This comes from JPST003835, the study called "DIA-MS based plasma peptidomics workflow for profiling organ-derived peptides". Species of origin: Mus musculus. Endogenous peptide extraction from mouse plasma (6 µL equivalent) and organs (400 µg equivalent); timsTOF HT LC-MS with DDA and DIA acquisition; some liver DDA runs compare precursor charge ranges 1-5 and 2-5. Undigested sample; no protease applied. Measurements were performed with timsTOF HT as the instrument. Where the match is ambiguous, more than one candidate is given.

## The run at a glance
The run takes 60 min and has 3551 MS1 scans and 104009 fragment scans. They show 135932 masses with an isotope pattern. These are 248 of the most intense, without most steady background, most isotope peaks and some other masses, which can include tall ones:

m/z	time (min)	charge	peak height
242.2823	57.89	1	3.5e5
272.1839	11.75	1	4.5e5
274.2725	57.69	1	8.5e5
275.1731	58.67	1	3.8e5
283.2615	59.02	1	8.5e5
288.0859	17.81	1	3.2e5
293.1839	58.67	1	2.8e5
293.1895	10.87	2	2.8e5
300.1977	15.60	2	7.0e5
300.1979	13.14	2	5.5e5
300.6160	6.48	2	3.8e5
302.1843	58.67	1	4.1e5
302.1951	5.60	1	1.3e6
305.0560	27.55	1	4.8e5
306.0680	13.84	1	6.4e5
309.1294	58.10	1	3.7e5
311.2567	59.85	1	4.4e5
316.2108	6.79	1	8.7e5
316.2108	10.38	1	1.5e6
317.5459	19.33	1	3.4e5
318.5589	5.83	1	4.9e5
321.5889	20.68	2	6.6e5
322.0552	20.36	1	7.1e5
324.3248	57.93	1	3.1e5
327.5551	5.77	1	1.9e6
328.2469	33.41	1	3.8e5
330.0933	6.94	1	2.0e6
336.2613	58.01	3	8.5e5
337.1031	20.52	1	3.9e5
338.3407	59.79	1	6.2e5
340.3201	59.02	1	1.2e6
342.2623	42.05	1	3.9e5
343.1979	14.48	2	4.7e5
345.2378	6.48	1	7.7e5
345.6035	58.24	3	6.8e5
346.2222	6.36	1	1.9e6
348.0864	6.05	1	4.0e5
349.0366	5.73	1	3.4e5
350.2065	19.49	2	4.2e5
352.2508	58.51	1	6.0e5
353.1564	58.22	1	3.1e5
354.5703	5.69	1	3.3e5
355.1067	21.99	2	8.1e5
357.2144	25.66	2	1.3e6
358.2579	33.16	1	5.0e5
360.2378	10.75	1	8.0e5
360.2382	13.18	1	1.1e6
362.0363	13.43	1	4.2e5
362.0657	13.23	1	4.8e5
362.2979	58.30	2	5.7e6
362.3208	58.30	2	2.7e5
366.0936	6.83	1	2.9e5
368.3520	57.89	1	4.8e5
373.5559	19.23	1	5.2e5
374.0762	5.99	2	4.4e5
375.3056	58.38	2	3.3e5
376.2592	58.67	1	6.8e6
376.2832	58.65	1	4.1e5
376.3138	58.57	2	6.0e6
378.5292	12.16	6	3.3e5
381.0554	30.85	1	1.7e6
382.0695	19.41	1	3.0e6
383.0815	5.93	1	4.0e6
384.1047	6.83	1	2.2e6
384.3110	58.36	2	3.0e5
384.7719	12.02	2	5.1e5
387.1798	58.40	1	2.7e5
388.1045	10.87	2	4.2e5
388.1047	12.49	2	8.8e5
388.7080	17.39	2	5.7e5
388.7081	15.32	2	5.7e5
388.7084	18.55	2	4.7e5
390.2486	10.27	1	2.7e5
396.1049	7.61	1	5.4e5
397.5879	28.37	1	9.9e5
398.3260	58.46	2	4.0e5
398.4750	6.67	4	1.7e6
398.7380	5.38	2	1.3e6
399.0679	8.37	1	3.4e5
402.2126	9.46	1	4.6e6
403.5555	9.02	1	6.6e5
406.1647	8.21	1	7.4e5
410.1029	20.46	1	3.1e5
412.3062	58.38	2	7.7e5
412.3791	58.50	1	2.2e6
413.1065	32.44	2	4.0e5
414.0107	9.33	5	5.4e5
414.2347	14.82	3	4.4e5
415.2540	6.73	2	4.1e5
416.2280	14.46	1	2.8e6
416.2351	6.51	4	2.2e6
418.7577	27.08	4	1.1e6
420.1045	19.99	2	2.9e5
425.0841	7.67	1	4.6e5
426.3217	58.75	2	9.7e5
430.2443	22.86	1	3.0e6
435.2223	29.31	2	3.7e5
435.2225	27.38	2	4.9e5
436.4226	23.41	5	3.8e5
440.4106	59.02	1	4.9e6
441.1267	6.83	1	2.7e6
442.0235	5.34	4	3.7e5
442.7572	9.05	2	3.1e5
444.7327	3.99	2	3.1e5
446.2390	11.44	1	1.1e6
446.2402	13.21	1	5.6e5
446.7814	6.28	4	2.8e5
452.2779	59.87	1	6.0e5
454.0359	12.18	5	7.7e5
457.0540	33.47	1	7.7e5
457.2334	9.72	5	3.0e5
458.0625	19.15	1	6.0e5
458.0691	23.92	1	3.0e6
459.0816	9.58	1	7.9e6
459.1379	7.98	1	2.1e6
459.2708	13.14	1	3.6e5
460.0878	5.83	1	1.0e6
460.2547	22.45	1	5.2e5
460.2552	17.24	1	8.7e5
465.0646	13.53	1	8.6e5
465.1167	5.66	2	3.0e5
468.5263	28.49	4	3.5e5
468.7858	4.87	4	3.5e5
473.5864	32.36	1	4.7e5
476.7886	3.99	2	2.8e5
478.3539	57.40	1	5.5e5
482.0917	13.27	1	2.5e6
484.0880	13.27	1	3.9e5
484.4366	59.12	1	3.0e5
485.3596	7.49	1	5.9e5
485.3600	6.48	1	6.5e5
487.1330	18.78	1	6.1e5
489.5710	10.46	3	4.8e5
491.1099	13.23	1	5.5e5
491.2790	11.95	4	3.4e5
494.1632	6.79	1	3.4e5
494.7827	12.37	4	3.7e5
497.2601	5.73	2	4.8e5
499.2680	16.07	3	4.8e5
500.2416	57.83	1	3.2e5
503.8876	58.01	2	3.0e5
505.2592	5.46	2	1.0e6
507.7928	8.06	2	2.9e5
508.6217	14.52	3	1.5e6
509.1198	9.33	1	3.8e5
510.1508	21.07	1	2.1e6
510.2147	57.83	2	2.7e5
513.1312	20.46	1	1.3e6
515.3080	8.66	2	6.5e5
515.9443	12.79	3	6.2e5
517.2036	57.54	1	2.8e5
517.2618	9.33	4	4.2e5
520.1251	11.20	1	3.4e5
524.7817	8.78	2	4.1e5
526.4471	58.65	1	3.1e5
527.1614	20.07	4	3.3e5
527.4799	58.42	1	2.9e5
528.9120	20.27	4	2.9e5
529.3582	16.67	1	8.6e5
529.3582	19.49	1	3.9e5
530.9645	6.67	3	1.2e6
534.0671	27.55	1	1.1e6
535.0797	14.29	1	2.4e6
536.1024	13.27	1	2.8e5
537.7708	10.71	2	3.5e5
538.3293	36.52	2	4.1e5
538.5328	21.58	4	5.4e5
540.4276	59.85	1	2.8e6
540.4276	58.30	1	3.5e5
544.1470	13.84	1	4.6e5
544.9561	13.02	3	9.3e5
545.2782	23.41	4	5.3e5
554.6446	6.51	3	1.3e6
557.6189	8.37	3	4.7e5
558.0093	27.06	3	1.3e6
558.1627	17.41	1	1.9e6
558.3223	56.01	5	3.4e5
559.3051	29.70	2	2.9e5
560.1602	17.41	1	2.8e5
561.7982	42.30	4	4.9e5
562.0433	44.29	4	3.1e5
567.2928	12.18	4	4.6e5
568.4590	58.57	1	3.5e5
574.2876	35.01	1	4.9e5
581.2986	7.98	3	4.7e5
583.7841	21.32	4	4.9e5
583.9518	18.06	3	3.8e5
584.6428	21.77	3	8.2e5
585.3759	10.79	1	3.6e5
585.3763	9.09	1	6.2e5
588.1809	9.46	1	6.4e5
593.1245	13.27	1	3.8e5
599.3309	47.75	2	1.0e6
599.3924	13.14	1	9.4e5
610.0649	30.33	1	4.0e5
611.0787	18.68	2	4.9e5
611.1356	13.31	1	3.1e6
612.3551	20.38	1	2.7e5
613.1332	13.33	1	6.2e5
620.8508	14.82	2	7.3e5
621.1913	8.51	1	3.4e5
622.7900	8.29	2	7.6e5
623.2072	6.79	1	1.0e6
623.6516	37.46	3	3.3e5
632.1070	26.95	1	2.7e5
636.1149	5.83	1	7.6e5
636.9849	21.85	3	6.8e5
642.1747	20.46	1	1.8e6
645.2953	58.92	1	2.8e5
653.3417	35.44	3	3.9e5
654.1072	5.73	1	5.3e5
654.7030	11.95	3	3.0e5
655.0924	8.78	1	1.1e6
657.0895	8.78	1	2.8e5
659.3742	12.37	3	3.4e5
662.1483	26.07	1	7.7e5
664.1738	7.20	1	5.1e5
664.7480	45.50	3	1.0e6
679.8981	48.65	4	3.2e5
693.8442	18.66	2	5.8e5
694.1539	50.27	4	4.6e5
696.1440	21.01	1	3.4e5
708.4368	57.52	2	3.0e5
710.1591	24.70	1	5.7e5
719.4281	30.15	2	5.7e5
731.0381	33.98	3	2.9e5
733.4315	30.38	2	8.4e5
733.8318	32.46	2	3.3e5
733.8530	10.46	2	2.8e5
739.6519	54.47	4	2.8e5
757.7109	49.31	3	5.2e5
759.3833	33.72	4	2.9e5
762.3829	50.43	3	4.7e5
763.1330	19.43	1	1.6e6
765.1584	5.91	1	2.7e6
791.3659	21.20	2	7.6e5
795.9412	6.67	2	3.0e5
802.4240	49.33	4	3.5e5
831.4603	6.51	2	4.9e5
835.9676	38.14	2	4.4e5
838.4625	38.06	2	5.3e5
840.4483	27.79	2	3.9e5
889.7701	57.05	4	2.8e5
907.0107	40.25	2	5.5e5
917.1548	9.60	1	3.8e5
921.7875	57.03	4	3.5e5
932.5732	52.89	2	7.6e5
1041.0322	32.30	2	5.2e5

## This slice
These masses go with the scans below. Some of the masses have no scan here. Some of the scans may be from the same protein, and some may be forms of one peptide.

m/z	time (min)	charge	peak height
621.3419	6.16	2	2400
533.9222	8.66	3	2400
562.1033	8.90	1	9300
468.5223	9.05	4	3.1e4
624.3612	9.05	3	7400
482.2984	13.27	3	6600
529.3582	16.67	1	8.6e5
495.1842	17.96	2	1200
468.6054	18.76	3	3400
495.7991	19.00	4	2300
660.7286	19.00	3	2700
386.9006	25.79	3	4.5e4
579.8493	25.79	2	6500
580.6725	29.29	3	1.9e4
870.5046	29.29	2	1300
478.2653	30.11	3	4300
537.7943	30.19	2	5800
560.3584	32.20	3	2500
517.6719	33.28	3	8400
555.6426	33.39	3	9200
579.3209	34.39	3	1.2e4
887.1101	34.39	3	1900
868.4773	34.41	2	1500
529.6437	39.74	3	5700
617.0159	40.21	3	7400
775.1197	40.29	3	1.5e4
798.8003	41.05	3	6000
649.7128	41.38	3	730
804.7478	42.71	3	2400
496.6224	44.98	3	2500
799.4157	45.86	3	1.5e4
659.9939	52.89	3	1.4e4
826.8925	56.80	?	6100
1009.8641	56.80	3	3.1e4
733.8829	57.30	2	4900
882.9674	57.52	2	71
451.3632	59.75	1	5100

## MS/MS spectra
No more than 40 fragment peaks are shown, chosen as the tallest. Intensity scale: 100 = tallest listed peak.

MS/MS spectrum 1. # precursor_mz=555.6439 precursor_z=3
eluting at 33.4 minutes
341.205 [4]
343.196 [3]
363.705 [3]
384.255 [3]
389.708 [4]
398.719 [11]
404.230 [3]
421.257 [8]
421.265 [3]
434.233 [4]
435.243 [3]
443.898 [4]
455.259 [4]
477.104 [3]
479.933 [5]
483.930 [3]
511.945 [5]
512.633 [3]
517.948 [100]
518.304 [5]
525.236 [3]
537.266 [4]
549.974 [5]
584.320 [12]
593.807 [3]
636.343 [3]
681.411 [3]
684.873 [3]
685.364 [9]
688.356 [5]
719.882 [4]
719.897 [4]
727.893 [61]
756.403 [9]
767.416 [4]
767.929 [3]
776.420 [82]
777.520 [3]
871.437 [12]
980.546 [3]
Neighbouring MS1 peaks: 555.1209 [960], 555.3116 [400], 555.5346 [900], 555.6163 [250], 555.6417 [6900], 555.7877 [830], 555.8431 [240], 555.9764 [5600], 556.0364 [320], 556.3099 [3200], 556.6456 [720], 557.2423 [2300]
Peak assignments:
421.257  y3+ +VRF
584.320  y4+ +Y
685.364  y5+ +T
756.403  y6+ +A
871.437  y7+ +D
727.893  y12++
776.420  y13++ +P
517.948  y13+++
681.411  b6+
341.205  b6++
455.259  b8++ +ID
980.546  b9+ +A
404.230  y3-NH3+
767.416  y13-H2O++
549.974  p-NH3+++
Plausible peptides:
1. LPSVRQIDATYVRF 0.99

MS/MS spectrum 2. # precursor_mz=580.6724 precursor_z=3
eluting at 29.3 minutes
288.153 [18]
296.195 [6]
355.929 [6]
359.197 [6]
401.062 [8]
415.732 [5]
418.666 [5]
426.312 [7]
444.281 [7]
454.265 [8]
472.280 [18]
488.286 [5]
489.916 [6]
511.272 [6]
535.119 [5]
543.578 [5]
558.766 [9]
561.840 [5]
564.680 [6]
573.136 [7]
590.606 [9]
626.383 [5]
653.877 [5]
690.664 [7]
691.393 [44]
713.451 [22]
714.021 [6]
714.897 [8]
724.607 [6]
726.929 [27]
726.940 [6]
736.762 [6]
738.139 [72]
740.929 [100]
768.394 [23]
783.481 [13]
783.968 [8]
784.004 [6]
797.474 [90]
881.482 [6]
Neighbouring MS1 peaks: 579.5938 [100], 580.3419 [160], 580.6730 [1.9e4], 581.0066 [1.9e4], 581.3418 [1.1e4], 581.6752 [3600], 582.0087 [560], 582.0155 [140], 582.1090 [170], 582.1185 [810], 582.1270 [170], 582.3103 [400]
Peak assignments:
726.929  y13++
783.481  y14++ +L
288.153  b3+ +SSL
359.197  b4+ +A
472.280  b5+ +L
713.451  b7+ +KL
691.393  b13++
740.929  b14++ +V
797.474  b15++ +L
454.265  b5-H2O+
444.281  a5+
Plausible peptides:
1. SSLALKLPETRGQVLQ 0.99

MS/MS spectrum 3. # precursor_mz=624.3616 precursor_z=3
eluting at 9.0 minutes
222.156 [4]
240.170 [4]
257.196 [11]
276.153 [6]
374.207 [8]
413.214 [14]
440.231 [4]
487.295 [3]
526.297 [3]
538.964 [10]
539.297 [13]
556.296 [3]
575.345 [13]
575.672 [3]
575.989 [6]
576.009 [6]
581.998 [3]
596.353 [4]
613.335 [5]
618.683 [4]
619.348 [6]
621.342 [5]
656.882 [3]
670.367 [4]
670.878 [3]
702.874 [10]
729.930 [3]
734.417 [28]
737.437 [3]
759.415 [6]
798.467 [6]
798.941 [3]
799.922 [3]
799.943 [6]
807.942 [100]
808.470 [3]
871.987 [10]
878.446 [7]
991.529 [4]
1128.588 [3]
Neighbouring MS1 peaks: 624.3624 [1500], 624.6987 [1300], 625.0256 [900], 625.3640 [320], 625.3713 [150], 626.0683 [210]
Peak assignments:
276.153  y2+ +KE
413.214  y3+ +H
526.297  y4+ +L
613.335  y5+ +S
878.446  y7+ +HQ
991.529  y8+ +L
1128.588  y9+ +H
621.342  y10++ +L
702.874  y11++ +Y
759.415  y12++ +L
807.942  y13++ +P
538.964  y13+++
871.987  y14++ +K
257.196  b2+ +KK
729.930  b12++
798.467  b13++ +H
798.941  y13-H2O++
240.170  b2-NH3+
618.683  p-NH3+++
374.207  int(PLY)
737.437  int(PLYLHL)
539.297  y13+++ isotope
Plausible peptides:
1. KKPLYLHLHQSLHKE 0.99

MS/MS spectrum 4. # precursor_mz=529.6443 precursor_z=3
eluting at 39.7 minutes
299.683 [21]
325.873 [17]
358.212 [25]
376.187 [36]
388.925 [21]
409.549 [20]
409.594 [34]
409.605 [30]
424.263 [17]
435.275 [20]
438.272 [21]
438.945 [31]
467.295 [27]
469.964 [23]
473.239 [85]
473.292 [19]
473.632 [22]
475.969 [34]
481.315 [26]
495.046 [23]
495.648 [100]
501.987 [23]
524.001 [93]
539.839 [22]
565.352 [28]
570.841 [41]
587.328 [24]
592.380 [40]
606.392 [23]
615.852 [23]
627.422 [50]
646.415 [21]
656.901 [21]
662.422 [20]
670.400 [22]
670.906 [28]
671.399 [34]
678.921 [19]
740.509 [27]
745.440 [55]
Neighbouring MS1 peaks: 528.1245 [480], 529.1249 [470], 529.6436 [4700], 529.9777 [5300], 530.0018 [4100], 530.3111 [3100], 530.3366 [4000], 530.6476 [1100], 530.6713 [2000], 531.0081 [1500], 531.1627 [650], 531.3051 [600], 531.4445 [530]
Peak assignments:
745.440  y7+
358.212  b3+ +PFL
473.239  b4+ +D
570.841  b10++
Plausible peptides:
1. PFLDIQKKLGISLD 0.90

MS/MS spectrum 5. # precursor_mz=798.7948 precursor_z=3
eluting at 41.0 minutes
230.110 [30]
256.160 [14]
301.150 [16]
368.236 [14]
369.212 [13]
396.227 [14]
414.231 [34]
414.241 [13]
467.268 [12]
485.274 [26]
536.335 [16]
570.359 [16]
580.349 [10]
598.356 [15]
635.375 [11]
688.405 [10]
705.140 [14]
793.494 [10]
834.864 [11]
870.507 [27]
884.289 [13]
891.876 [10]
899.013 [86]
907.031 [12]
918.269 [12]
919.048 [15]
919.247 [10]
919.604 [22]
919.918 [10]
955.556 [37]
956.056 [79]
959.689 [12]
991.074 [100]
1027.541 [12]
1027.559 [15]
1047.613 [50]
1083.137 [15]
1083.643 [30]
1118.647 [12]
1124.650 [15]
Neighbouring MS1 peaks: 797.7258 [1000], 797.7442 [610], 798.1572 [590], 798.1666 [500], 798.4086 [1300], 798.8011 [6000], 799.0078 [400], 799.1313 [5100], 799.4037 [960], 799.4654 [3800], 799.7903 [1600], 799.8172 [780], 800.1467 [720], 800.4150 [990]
Peak assignments:
1027.559  y9+
870.507  y16++
899.013  y17++ +G
955.556  y18++ +L
991.074  y19++ +A
1047.613  y20++ +L
1083.137  y21++ +A
1118.647  y22++ +A
230.110  b3+ +ASA
301.150  b4+ +A
414.231  b5+ +L
485.274  b6+ +A
598.356  b7+ +L
1124.650  b23++
396.227  b5-H2O+
467.268  b6-H2O+
580.349  b7-H2O+
570.359  a7+
956.056  y18++ isotope
1083.643  y21++ isotope
Plausible peptides:
1. ASAALALGSSLALKLPETRGQVLQ 0.90

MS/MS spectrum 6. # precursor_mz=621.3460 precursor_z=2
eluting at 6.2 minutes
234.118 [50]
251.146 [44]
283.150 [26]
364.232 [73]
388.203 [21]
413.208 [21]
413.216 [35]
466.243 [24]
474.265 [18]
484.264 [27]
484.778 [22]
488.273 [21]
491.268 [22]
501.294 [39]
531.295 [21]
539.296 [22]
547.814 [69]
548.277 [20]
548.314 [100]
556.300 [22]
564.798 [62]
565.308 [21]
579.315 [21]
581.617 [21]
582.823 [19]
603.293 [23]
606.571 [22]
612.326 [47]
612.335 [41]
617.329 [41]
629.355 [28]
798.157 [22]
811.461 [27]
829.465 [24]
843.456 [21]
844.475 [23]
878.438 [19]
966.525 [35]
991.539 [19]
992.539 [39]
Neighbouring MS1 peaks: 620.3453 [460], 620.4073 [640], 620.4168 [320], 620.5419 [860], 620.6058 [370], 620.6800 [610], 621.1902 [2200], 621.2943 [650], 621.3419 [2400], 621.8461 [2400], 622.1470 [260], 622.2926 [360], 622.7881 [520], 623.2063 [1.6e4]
Against scan 3, this peptide measures about 629.39 Da lighter. Shared peaks include scan 3's y3+, y7+ and y8+.
Peak assignments:
413.216  y3+ +HKE
878.438  y7+
991.539  y8+ +L
564.798  y9++ +H
251.146  b2+ +LH
364.232  b3+ +L
501.294  b4+ +H
629.355  b5+ +Q
829.465  b7+ +SL
966.525  b8+ +H
547.814  b9++ +K
612.326  b5-NH3+
811.461  b7-H2O+
539.296  b9-NH3++
612.335  p-H2O++
466.243  int(LHQS)
Plausible peptides:
1. LHLHQSLHKE 0.99

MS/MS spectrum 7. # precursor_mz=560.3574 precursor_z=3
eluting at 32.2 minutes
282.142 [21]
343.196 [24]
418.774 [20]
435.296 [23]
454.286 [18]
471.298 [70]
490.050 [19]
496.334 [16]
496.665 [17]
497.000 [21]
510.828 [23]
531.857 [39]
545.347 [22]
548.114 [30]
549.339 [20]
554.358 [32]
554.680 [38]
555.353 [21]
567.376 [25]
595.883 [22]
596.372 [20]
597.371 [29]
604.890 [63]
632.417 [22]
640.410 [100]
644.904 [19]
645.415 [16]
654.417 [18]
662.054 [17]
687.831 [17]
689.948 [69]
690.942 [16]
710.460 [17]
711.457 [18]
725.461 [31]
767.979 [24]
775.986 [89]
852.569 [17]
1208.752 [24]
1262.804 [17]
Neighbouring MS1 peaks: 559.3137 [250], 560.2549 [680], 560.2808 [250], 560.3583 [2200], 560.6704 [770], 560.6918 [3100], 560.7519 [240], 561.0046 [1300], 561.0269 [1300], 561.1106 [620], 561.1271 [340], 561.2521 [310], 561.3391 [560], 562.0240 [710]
Peak assignments:
435.296  y7++
1208.752  y10+ +PIE
604.890  y10++
640.410  y11++ +A
689.948  y12++ +V
725.461  y13++ +A
775.986  y14++ +T
471.298  b5+
597.371  b11++
710.460  b13++ +LL
852.569  y7-NH3+
595.883  y10-H2O++
596.372  y10-NH3++
1262.804  y11-NH3+
644.904  b12-H2O++
554.358  p-H2O+++
554.680  p-NH3+++
343.196  int(TAVA)
Plausible peptides:
1. KTAVAPIERVKLLLQ 0.99

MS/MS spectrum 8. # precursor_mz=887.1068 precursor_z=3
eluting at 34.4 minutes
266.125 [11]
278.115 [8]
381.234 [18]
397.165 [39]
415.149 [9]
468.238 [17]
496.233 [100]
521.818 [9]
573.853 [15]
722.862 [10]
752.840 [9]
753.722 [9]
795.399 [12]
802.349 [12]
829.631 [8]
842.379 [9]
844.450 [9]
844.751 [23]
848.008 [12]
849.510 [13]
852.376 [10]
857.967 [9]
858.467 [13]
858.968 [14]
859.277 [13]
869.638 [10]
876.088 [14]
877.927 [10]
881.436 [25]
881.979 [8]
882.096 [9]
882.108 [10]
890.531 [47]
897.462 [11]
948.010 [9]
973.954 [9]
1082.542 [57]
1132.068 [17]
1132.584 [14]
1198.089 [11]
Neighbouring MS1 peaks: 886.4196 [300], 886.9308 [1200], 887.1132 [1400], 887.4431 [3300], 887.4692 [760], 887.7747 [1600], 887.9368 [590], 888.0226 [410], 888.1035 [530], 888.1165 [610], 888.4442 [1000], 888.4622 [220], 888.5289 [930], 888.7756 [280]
Peak assignments:
1082.542  y19++
1132.068  y20++ +V
266.125  b3+ +AGH
397.165  b4+ +M
496.233  b5+ +V
842.379  b16++
468.238  a5+
881.436  p-NH3+++
Plausible peptides:
1. AGHMVPSDQGEMALKMMKLVTKQE 0.60

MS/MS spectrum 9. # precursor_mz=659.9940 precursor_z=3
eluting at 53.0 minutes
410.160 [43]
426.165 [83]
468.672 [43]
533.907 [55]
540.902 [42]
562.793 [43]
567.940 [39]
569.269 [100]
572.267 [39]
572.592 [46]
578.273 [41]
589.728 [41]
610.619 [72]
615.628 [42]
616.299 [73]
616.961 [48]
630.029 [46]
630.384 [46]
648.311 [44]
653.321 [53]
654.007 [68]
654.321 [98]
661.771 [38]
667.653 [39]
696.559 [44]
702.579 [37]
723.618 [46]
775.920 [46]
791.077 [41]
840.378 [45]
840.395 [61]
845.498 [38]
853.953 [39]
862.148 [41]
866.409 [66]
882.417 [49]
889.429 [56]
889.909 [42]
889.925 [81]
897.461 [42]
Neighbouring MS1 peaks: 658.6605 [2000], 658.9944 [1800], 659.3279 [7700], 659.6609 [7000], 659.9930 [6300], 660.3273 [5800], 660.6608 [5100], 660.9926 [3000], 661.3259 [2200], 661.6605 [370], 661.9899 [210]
Peak assignments: -
Plausible peptides: unidentified

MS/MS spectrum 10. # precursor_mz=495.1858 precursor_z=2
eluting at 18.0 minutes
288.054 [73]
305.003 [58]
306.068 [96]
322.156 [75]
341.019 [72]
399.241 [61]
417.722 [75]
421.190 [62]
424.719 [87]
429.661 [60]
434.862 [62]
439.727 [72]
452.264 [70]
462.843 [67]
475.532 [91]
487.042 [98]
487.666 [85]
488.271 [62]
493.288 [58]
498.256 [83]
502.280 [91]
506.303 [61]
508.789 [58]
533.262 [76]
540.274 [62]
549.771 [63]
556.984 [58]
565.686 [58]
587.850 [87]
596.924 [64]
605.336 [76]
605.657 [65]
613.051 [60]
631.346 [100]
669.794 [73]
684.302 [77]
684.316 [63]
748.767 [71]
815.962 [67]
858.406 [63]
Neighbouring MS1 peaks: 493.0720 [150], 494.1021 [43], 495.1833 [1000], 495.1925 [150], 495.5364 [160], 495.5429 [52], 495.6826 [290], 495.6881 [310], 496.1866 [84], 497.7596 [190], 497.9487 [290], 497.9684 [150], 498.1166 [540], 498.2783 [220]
Peak assignments:
684.302  y9+
Plausible peptides:
1. SDCGGGPGPDGA 0.60

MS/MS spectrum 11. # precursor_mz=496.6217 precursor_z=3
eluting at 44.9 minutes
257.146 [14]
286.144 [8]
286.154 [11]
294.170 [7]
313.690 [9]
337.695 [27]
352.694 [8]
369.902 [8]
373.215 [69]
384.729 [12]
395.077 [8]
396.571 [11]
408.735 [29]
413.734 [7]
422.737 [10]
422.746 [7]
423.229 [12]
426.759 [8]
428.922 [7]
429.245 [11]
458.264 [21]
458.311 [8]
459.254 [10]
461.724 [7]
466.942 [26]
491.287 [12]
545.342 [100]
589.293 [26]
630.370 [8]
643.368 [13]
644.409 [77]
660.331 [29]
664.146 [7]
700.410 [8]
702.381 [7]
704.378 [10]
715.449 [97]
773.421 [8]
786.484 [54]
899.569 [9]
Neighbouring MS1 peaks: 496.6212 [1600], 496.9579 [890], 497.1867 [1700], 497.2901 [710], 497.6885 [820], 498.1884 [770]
Peak assignments:
458.311  y4+
545.342  y5+ +S
644.409  y6+ +V
715.449  y7+ +A
786.484  y8+ +A
899.569  y9+ +L
589.293  b4+
702.381  b5+ +L
773.421  b6+ +A
422.737  b7++ +A
643.368  b11++
286.144  b4-H2O++
Plausible peptides:
1. [Acetyl]-MRKMLAAVSRVLA 0.99

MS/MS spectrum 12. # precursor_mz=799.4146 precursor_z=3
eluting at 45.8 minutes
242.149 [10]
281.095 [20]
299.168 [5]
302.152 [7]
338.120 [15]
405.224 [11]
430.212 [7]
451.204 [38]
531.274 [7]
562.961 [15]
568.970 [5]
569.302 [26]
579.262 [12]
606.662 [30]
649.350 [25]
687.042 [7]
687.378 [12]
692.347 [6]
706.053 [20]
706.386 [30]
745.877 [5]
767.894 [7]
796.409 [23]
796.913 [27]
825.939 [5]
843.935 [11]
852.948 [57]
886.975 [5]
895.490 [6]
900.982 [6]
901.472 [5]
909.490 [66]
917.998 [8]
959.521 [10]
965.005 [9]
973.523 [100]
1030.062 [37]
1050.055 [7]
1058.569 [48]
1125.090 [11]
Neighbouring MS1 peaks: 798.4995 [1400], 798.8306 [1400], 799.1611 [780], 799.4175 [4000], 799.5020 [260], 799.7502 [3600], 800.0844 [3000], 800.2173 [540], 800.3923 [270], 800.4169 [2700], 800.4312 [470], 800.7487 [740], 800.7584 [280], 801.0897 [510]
Peak assignments:
281.095  y2+ +MM
338.120  y3+ +G
451.204  y4+ +L
579.262  y5+ +Q
692.347  y6+ +L
405.224  b4+
745.877  b14++
796.409  b15++ +T
852.948  b16++ +L
909.490  b17++ +L
973.523  b18++ +Q
1030.062  b19++ +L
1058.569  b20++ +G
843.935  b16-H2O++
900.982  b17-NH3++
965.005  b18-NH3++
1050.055  b20-NH3++
242.149  int(LQ)
302.152  int(LGM)
430.212  int(QLGM)
796.913  b15++ isotope
Plausible peptides:
1. AVPHPNVKPMAYANTLLQLGMM 0.90

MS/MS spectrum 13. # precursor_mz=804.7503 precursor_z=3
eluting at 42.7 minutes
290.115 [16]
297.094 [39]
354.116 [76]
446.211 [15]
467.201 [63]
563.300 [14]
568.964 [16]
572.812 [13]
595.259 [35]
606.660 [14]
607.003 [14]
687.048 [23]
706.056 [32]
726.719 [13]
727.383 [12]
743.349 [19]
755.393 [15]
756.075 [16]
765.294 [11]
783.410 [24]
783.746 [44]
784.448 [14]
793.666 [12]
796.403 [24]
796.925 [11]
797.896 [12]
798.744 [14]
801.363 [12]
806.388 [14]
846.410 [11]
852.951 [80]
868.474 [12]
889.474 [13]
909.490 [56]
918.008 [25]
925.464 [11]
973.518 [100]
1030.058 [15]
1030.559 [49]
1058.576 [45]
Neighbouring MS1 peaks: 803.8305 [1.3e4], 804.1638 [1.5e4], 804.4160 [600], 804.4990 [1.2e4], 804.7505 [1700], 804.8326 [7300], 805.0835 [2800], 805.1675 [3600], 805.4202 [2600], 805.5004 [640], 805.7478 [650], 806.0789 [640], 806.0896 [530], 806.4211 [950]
Against scan 12, the neutral mass is about 16.01 Da heavier. The peaks in common include that scan's b15++, b16++, b17++, b18++, b19++ and b20++. Moved by the same mass: scan 12's y2+ to 297.094, y4+ to 467.201, y5+ to 595.259.
Peak assignments:
297.094  y2+ +MM[Oxidation]
354.116  y3+ +G
467.201  y4+ +L
595.259  y5+ +Q
796.403  b15++
852.951  b16++ +L
909.490  b17++ +L
973.518  b18++ +Q
1030.058  b19++ +L
1058.576  b20++ +G
290.115  y3-CH4SO+
563.300  b11-NH3++
783.410  p-CH4SO+++
798.744  p-H2O+++
783.746  p-CH4SO+++ isotope
Plausible peptides:
1. AVPHPNVKPMAYANTLLQLGMM[Oxidation] 0.85

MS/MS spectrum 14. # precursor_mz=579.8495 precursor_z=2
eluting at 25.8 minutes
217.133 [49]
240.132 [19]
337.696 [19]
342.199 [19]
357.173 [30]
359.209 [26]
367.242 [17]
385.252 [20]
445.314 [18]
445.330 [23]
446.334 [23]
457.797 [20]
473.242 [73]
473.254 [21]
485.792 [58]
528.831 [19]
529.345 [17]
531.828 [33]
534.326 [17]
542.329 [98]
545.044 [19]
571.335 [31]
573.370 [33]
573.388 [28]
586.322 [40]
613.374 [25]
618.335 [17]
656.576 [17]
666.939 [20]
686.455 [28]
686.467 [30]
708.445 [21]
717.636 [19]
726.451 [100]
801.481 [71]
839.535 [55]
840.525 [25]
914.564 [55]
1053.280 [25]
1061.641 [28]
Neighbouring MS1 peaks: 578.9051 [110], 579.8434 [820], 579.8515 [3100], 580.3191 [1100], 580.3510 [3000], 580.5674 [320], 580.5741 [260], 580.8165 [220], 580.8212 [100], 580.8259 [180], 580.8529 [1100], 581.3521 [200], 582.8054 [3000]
Peak assignments:
445.314  y4+
573.370  y5+ +Q
686.455  y6+ +I
801.481  y7+ +D
914.564  y8+ +L
1061.641  y9+ +F
473.242  b4+
586.322  b5+ +I
485.792  b8++ +QKK
542.329  b9++ +L
217.133  a2+
571.335  p-NH3++
342.199  int(LDI)
357.173  int(DIQ)
385.252  int(QKK)
Plausible peptides:
1. PFLDIQKKLG 0.99

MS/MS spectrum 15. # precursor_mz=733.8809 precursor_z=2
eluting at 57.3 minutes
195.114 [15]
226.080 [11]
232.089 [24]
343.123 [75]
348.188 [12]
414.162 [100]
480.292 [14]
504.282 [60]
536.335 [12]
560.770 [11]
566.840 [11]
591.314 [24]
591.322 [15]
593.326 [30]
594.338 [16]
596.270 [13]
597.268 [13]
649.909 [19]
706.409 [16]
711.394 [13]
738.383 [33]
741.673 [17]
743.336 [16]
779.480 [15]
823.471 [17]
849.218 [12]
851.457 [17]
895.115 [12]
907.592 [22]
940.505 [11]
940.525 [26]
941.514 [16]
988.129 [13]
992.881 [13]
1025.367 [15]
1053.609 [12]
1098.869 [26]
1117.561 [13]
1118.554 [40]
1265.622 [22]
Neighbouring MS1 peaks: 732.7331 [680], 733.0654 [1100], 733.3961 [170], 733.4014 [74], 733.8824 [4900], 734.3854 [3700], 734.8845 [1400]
Peak assignments:
593.326  y5+
706.409  y6+ +L
940.505  y8+ +SF
1053.609  y9+ +L
343.123  b3+ +[Acetyl]-GDQ
414.162  b4+ +A
1117.561  b10+
596.270  b6-H2O+
743.336  b7-H2O+
348.188  int(LSF)
504.282  int(FLKD)
Plausible peptides:
1. [Acetyl]-GDQALSFLKDFLA 0.99

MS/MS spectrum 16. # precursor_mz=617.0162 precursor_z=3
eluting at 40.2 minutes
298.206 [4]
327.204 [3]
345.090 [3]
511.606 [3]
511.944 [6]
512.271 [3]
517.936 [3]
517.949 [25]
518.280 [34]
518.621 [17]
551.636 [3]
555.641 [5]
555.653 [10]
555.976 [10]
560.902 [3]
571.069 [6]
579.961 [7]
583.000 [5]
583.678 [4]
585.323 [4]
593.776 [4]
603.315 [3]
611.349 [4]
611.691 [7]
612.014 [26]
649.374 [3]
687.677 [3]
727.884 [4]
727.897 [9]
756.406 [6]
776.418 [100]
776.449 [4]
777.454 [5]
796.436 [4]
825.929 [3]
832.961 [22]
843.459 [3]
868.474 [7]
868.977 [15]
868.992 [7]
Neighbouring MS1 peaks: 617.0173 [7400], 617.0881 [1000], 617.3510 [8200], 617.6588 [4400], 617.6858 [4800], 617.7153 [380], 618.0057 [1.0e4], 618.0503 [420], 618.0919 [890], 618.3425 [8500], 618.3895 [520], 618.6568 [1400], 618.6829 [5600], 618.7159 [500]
Against scan 1, this peptide measures about 184.12 Da heavier. Shared peaks include that scan's y6+, y12++, y13++ and y13+++.
Peak assignments:
756.406  y6+
727.897  y12++
776.418  y13++ +P
517.949  y13+++
832.961  y14++ +L
555.641  y14+++
868.474  y15++ +A
518.280  y13+++ isotope
Plausible peptides:
1. LALPSVRQIDATYVRF 0.90

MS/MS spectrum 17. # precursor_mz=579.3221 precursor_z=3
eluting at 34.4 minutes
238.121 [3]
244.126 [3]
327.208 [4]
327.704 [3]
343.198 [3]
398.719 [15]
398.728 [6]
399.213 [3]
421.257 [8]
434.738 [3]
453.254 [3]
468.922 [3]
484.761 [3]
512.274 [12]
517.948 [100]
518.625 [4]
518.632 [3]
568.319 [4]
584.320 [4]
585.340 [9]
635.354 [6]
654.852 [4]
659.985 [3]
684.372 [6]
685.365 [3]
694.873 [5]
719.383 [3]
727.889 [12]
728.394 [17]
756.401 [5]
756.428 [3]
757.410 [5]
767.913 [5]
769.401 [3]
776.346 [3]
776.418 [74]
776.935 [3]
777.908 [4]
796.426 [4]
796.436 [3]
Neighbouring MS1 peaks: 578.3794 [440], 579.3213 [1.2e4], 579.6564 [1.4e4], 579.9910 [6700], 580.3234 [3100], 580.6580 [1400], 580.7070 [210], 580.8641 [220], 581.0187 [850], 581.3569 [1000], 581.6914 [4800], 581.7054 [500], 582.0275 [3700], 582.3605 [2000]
Relative to scan 1, the neutral mass is about 71.03 Da heavier. The peaks in common include that scan's y3+, y4+, y5+, y6+, y12++, y13++ and y13+++.
Peak assignments:
421.257  y3+ +VRF
584.320  y4+ +Y
685.365  y5+ +T
756.401  y6+ +A
684.372  y11++
727.889  y12++ +S
776.418  y13++ +P
517.948  y13+++
719.383  y12-NH3++
776.935  b14-H2O++
568.319  int(PSVRQ)
728.394  y12++ isotope
Plausible peptides:
1. ALPSVRQIDATYVRF 0.99

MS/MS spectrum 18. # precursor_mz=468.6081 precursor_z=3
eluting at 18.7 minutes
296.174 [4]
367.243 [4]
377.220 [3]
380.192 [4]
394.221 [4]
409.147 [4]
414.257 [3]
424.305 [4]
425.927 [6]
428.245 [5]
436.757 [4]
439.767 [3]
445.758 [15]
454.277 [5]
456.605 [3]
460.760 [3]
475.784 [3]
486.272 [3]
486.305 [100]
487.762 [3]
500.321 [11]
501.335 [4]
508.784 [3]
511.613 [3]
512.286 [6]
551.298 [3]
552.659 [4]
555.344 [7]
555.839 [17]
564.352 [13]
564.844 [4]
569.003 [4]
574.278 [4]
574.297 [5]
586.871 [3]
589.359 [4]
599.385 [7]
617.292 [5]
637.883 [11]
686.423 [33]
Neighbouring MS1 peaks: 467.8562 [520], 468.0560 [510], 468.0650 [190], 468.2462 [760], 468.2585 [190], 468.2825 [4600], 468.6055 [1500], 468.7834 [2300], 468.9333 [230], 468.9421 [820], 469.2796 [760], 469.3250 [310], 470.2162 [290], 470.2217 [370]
Peak assignments:
486.305  y4+
599.385  y5+ +I
686.423  y6+ +S
500.321  y9++ +GKK
564.352  y10++ +Q
637.883  y11++ +F
555.344  y10-H2O++
555.839  y10-NH3++
367.243  int(IPR)
454.277  int(SIPR)
Plausible peptides:
1. [Acetyl]-SFQGKKSIPRIT 0.99

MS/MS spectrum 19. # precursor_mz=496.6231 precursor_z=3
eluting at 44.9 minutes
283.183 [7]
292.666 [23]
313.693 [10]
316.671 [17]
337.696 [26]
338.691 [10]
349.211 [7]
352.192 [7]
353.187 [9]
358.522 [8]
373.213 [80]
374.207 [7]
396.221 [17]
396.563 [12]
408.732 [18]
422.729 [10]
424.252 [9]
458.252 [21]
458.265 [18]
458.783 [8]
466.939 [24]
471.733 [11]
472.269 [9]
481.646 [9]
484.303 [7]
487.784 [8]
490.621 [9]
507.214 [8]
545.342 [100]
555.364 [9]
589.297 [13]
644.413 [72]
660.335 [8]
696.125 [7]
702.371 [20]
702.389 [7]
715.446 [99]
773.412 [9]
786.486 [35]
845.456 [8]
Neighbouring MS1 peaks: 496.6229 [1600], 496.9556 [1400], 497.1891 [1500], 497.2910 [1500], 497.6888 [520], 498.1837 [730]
Same precursor as scan 11 and at about the same time. Recurring here: scan 11's b4+, b5+, b6+, b7++, y5+, y6+, y7+ and y8+.
Peak assignments:
545.342  y5+
644.413  y6+ +V
715.446  y7+ +A
786.486  y8+ +A
458.252  b3+ +[Acetyl]-MRK
589.297  b4+ +M
702.371  b5+ +L
773.412  b6+ +A
422.729  b7++ +A
472.269  b8++ +V
490.621  p-H2O+++
Plausible peptides:
1. [Acetyl]-MRKMLAAVSRVLA 0.99

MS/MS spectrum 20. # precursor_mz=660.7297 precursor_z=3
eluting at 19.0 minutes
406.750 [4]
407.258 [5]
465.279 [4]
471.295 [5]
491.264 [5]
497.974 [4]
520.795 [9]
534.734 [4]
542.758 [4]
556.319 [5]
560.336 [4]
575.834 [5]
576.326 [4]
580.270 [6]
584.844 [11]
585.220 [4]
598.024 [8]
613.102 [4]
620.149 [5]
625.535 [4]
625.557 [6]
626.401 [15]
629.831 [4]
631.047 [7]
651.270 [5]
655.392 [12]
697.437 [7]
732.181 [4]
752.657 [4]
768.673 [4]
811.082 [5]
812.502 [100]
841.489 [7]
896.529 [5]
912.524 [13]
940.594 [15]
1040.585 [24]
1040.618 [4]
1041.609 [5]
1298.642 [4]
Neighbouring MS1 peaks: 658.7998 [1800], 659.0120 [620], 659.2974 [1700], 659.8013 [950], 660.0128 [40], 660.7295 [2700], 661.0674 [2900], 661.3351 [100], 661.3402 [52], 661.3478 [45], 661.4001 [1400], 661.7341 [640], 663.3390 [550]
Peak assignments:
812.502  y8+
406.750  y8++
940.594  y9+ +K
626.401  b6+
697.437  b7+ +A
841.489  b9+ +GS
912.524  b10+ +A
1040.585  b11+ +Q
520.795  b11++
584.844  b12++ +K
896.529  b18++
575.834  b12-H2O++
576.326  b12-NH3++
Plausible peptides:
1. AVSRVLAGSAQKPASRVLVA 0.90

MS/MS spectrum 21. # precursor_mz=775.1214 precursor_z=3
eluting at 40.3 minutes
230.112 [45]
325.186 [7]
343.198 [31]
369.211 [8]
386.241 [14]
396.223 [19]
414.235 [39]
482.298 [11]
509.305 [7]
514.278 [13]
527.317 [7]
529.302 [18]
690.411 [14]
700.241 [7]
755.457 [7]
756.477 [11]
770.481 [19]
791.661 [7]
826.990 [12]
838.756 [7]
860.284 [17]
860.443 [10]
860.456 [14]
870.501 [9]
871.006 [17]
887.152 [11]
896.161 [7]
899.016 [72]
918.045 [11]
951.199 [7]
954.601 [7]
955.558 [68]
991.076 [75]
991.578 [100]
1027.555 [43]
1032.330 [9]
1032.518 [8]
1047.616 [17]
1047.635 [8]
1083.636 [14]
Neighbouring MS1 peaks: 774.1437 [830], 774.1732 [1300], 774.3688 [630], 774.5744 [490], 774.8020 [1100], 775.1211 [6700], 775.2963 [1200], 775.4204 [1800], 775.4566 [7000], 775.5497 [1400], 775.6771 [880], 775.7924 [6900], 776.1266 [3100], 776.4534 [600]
Against scan 5, this peptide measures about 71.02 Da lighter. Shared peaks include that scan's y9+, y16++, y17++, y18++, y19++ and y20++.
Peak assignments:
1027.555  y9+
514.278  y9++
826.990  y15++
870.501  y16++ +S
899.016  y17++ +G
955.558  y18++ +L
991.076  y19++ +A
1047.616  y20++ +L
230.112  b3+ +SAA
343.198  b4+ +L
414.235  b5+ +A
527.317  b6+ +L
325.186  b4-H2O+
396.223  b5-H2O+
509.305  b6-H2O+
386.241  a5+
871.006  y16++ isotope
991.578  y19++ isotope
Plausible peptides:
1. SAALALGSSLALKLPETRGQVLQ 0.90

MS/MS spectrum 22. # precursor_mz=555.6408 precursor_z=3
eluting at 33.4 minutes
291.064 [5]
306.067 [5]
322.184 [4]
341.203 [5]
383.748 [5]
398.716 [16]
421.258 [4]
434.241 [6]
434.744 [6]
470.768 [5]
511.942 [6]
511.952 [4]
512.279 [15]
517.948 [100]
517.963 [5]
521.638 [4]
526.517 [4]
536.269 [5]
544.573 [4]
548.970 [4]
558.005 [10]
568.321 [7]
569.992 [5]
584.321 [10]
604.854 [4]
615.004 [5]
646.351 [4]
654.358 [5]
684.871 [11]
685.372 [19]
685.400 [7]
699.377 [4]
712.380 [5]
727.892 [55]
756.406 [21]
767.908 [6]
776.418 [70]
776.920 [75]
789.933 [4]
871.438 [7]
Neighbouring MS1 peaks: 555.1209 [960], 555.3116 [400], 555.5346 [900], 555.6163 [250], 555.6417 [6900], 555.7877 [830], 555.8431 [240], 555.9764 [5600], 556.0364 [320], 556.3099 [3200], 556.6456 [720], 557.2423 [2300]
The same precursor as scan 1 and at about the same time. The peaks in common include scan 1's y3+, y4+, y5+, y6+, y7+, y12++, y13++ and y13+++.
Peak assignments:
322.184  y2+ +RF
421.258  y3+ +V
584.321  y4+ +Y
685.372  y5+ +T
756.406  y6+ +A
871.438  y7+ +D
727.892  y12++
776.418  y13++ +P
517.948  y13+++
341.203  b6++
767.908  y13-NH3++
568.321  int(PSVRQ)
776.920  y13++ isotope
Plausible peptides:
1. LPSVRQIDATYVRF 0.99

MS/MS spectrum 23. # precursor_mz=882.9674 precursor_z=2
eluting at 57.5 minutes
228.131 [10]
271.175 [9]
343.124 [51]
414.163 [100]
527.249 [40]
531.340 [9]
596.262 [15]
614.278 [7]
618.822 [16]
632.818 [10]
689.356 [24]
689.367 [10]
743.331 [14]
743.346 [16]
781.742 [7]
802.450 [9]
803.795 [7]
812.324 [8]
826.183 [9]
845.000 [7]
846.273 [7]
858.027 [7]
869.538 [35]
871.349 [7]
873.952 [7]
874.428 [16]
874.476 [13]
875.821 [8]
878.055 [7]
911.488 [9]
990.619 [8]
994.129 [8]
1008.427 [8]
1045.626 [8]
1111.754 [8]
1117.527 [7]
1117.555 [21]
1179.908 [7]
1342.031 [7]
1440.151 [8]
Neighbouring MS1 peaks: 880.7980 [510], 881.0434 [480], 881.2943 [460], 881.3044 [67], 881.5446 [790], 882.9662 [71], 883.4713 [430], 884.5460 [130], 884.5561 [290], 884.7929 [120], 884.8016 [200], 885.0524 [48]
Compared with scan 15, this peptide measures about 298.17 Da heavier. Shared peaks include that scan's b3+, b4+ and b10+.
Peak assignments:
343.124  b3+ +[Acetyl]-GDQ
414.163  b4+ +A
527.249  b5+ +L
614.278  b6+ +S
874.428  b8+ +FL
1117.555  b10+ +KD
632.818  b11++ +F
689.356  b12++ +L
874.476  y9-NH3+
596.262  b6-H2O+
743.331  b7-H2O+
873.952  p-H2O++
Plausible peptides:
1. [Acetyl]-GDQALSFLKDFLAGGIA 0.99

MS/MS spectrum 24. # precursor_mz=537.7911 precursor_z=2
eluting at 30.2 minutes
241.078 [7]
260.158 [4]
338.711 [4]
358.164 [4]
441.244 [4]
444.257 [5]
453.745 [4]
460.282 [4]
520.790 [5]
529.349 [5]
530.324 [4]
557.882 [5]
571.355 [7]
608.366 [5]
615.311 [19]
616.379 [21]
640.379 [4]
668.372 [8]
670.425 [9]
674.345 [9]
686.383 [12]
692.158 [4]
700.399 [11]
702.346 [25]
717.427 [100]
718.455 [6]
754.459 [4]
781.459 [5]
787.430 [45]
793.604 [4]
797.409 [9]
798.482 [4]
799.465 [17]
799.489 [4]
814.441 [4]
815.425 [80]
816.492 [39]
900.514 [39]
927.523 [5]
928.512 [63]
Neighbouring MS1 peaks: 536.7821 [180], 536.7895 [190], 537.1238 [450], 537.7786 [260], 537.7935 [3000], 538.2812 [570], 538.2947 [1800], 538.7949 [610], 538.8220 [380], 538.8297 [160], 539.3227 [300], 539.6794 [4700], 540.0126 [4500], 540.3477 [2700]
Peak assignments:
260.158  y2+ +LQ
460.282  y4+ +SL
616.379  y5+ +R
717.427  y6+ +T
816.492  y7+ +V
358.164  b3+ +[Acetyl]-SEV
615.311  b5+ +TR
702.346  b6+ +S
815.425  b7+ +L
928.512  b8+ +L
700.399  y6-NH3+
798.482  y7-H2O+
799.465  y7-NH3+
927.523  y8-H2O+
241.078  b2-H2O+
797.409  b7-H2O+
674.345  a6+
787.430  a7+
900.514  a8+
444.257  int(VTRS)
Plausible peptides:
1. [Acetyl]-SEVTRSLLQ 0.99

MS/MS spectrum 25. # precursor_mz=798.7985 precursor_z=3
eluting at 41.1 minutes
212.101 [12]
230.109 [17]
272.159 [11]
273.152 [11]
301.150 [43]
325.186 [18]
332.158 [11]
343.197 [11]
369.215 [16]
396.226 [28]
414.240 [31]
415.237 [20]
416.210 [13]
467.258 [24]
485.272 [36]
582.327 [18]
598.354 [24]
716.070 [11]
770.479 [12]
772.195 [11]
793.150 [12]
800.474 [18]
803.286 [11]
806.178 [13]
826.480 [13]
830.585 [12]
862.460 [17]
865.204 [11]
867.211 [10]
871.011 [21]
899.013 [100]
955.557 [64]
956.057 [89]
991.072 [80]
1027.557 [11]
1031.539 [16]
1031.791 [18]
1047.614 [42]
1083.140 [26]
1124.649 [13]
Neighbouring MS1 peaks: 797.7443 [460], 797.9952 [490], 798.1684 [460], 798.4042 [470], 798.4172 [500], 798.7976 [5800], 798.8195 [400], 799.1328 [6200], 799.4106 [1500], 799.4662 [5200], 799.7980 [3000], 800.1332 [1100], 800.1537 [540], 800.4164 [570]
The same precursor as scan 5 and at about the same time. The peaks in common include scan 5's b7+, b23++, y9+, y17++, y18++, y19++, y20++ and y21++.
Peak assignments:
1027.557  y9+
899.013  y17++
955.557  y18++ +L
991.072  y19++ +A
1047.614  y20++ +L
1083.140  y21++ +A
230.109  b3+ +ASA
301.150  b4+ +A
414.240  b5+ +L
485.272  b6+ +A
598.354  b7+ +L
1124.649  b23++
212.101  b3-H2O+
396.226  b5-H2O+
467.258  b6-H2O+
272.159  int(SLA)
343.197  int(SAAL)
956.057  y18++ isotope
Plausible peptides:
1. ASAALALGSSLALKLPETRGQVLQ 0.90

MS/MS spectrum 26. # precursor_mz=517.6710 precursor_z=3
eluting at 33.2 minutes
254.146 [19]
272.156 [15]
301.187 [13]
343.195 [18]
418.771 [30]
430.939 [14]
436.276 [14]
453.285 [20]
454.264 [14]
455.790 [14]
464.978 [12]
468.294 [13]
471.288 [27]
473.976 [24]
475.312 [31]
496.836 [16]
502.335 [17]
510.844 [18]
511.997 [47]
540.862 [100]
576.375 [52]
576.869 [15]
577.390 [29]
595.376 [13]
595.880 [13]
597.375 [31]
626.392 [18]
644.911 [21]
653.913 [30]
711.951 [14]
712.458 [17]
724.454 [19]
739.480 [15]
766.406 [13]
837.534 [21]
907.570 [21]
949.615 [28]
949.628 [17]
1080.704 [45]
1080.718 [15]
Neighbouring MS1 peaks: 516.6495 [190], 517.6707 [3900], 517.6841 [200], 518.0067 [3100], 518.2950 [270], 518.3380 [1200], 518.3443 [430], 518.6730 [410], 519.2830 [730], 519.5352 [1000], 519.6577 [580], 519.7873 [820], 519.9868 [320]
Relative to scan 7, the neutral mass is about 128.06 Da lighter. Recurring here: scan 7's b5+ and b11++. Shifted by that mass, divided by the ion's charge: scan 7's y10++ to 540.862 (y9++ here), y11++ to 576.375 (y10++ here), y14++ to 711.951 (y13++ here).
Peak assignments:
1080.718  y9+
540.862  y9++
576.375  y10++ +A
711.951  y13++ +TAV
301.187  b3+ +KTA
471.288  b5+ +VA
597.375  b11++
653.913  b12++ +L
453.285  b5-H2O+
454.264  b5-NH3+
644.911  b12-H2O++
511.997  p-NH3+++
343.195  int(TAVA)
712.458  y13++ isotope
Plausible peptides:
1. KTAVAPIERVKLLL 0.90

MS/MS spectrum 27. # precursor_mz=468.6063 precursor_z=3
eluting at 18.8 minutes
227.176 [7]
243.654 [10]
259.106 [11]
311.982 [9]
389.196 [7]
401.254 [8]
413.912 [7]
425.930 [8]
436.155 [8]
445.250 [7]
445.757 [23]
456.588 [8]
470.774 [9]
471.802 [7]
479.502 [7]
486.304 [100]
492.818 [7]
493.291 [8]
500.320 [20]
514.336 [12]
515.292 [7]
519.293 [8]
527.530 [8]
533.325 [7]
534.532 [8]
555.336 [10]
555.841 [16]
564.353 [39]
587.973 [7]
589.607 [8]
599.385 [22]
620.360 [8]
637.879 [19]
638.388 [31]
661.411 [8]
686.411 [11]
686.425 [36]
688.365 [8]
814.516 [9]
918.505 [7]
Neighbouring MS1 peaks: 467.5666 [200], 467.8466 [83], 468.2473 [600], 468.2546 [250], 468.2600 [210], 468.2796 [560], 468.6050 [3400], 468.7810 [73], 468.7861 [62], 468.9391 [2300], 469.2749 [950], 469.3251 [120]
The same precursor as scan 18 and at about the same time. The peaks in common include that scan's y4+, y5+, y6+, y9++, y10++ and y11++.
Peak assignments:
486.304  y4+
243.654  y4++
599.385  y5+ +I
686.425  y6+ +S
814.516  y7+ +K
471.802  y8++ +K
500.320  y9++ +G
564.353  y10++ +Q
637.879  y11++ +F
918.505  b8+
555.336  y10-H2O++
555.841  y10-NH3++
259.106  b2-H2O+
401.254  int(GKKS)
Plausible peptides:
1. [Acetyl]-SFQGKKSIPRIT 0.99

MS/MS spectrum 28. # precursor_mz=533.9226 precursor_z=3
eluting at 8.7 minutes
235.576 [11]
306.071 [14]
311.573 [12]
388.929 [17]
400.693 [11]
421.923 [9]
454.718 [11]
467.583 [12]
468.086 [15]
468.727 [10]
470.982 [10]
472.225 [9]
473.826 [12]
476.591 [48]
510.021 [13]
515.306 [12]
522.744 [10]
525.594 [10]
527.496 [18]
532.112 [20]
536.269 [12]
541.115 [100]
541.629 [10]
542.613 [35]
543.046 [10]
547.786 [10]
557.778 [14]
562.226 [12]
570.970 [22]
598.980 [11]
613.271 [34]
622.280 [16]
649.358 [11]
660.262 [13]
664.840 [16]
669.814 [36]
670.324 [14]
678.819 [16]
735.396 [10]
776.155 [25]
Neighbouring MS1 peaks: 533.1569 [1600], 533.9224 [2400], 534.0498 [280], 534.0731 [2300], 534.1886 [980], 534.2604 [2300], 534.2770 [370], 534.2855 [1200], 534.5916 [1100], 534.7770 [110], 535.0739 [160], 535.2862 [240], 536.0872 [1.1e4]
Peak assignments: -
Plausible peptides: unassigned

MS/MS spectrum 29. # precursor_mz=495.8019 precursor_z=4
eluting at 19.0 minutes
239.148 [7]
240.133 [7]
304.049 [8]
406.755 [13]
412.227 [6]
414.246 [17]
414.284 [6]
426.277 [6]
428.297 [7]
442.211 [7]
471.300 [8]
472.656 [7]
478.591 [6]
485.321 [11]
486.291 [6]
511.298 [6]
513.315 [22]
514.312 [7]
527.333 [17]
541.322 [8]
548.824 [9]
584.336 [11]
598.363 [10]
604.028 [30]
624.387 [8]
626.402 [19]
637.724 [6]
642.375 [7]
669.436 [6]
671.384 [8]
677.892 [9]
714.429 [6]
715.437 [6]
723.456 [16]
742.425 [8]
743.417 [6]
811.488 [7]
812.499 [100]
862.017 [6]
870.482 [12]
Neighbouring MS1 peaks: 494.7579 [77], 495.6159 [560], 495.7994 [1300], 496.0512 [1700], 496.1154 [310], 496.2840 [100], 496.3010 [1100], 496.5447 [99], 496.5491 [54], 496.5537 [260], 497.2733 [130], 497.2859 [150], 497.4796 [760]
Same neutral mass as scan 20, in a different charge state and at about the same time. The peaks in common include that scan's b6+, y8+ and y8++.
Peak assignments:
715.437  y7+
812.499  y8+ +P
406.755  y8++
642.375  y13++
677.892  y14++ +A
862.017  y17++ +RVL
604.028  y18+++ +S
414.246  b4+
513.315  b5+ +V
626.402  b6+ +L
240.133  b3-H2O+
485.321  a5+
511.298  int(PASRV)
624.387  int(PASRVL)
Plausible peptides:
1. AVSRVLAGSAQKPASRVLVA 0.90

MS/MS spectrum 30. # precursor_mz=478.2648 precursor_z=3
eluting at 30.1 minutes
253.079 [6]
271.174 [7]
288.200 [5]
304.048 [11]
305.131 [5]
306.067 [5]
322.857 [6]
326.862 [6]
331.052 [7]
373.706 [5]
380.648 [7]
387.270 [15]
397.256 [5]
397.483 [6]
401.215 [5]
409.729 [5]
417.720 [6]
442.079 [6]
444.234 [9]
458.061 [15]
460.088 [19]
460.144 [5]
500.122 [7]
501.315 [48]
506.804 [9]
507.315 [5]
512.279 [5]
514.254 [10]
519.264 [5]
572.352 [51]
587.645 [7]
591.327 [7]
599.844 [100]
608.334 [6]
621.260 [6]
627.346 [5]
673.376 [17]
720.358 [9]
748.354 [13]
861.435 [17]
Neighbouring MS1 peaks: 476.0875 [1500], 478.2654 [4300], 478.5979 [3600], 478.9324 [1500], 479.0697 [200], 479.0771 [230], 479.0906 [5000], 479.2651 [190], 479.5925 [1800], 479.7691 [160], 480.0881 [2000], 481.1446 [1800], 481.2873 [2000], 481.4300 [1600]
Peak assignments:
288.200  y2+ +IR
387.270  y3+ +V
501.315  y4+ +N
572.352  y5+ +A
506.804  y9++
599.844  y10++ +W
673.376  y11++ +F
748.354  b6+
861.435  b7+ +L
271.174  y2-NH3+
591.327  y10-NH3++
720.358  a6+
514.254  int(WRGN)
Plausible peptides:
1. SFWRGNLANVIR 0.99

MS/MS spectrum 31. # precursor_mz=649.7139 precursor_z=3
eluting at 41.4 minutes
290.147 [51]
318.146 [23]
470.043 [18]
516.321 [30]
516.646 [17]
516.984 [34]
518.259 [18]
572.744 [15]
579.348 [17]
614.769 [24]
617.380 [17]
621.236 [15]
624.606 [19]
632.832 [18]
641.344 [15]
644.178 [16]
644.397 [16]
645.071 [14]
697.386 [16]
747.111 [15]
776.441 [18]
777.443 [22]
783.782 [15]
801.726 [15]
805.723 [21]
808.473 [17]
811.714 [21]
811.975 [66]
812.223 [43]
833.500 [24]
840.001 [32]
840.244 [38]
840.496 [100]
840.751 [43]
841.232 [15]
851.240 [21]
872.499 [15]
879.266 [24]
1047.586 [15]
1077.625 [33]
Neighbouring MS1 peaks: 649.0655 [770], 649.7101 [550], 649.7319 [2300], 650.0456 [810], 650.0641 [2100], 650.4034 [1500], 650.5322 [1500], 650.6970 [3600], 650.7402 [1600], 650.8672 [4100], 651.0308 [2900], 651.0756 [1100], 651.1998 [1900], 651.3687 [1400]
Peak assignments: -
Plausible peptides: unknown

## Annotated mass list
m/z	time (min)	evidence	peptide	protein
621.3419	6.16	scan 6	LHLHQSLHKE	Aida
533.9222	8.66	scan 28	no label	-
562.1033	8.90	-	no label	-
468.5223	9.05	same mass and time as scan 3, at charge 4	KKPLYLHLHQSLHKE	Aida
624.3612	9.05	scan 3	KKPLYLHLHQSLHKE	Aida
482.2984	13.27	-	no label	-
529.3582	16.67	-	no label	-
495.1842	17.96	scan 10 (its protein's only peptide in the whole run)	SDCGGGPGPDGA (uncertain)	Nhlh1, if the peptide is right (rests on one peptide)
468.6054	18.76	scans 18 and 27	[Acetyl]-SFQGKKSIPRIT	Dpysl4
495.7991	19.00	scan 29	AVSRVLAGSAQKPASRVLVA	Pdha1
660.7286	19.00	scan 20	AVSRVLAGSAQKPASRVLVA	Pdha1
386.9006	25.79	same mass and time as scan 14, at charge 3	PFLDIQKKLG	Ndufs5
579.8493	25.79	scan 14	PFLDIQKKLG	Ndufs5
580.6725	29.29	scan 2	SSLALKLPETRGQVLQ	Sv2a
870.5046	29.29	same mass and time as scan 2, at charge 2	SSLALKLPETRGQVLQ	Sv2a
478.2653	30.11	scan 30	SFWRGNLANVIR	Slc25a4 (or a close relative)
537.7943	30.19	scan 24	[Acetyl]-SEVTRSLLQ	Aida
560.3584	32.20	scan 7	KTAVAPIERVKLLLQ	Slc25a4 (or a close relative)
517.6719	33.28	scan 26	KTAVAPIERVKLLL	Slc25a4 (or a close relative)
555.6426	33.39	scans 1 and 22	LPSVRQIDATYVRF	Ppp1r7
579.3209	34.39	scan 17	ALPSVRQIDATYVRF	Ppp1r7
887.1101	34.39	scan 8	AGHMVPSDQGEMALKMMKLVTKQE (uncertain)	Scpep1, if the peptide is right
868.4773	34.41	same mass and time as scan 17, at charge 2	ALPSVRQIDATYVRF	Ppp1r7
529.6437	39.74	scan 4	PFLDIQKKLGISLD	Ndufs5
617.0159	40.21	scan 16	LALPSVRQIDATYVRF	Ppp1r7
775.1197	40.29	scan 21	SAALALGSSLALKLPETRGQVLQ	Sv2a
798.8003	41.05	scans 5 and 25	ASAALALGSSLALKLPETRGQVLQ	Sv2a
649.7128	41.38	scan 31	no label	-
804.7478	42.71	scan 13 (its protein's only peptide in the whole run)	AVPHPNVKPMAYANTLLQLGMM[Oxidation]	Ppp5c (rests on one peptide)
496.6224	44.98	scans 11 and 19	[Acetyl]-MRKMLAAVSRVLA	Pdha1
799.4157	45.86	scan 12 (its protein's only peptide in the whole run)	AVPHPNVKPMAYANTLLQLGMM	Ppp5c (rests on one peptide)
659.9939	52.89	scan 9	no label	-
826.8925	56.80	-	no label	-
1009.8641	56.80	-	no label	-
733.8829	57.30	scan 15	[Acetyl]-GDQALSFLKDFLA	Slc25a4
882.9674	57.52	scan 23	[Acetyl]-GDQALSFLKDFLAGGIA	Slc25a4
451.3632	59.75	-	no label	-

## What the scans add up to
- Scans 1, 16, 17 and 22: 3 peptides of Protein phosphatase 1 regulatory subunit 7 (Ppp1r7, Q3UM45). These scans cover residues 346-361 of its 361 residues.
- Scans 2, 5, 21 and 25: 3 peptides of Synaptic vesicle glycoprotein 2A (Sv2a, Q9JIS5). These scans cover residues 719-742 of its 742 residues.
- Scans 3, 6 and 24: 3 peptides of Axin interactor, dorsalization-associated protein (Aida, Q8C4Q6). These scans cover residues 2-10 and 291-305 of its 305 residues.
- Scans 4 and 14: 2 peptides of NADH dehydrogenase [ubiquinone] iron-sulfur protein 5 (Ndufs5, Q99LY9). These scans cover residues 2-15 of its 106 residues.
- Scans 7, 15, 23, 26 and 30: 5 peptides of ADP/ATP translocase 1 (Slc25a4, P48962). These scans cover residues 2-18, 23-37 and 69-80 of its 298 residues. 3 of the peptides could also come from a close relative.
- Scans 11, 19, 20 and 29: 2 peptides of Pyruvate dehydrogenase E1 component subunit alpha, somatic form, mitochondrial (Pdha1, P35486). These scans cover residues 1-26 of its 390 residues.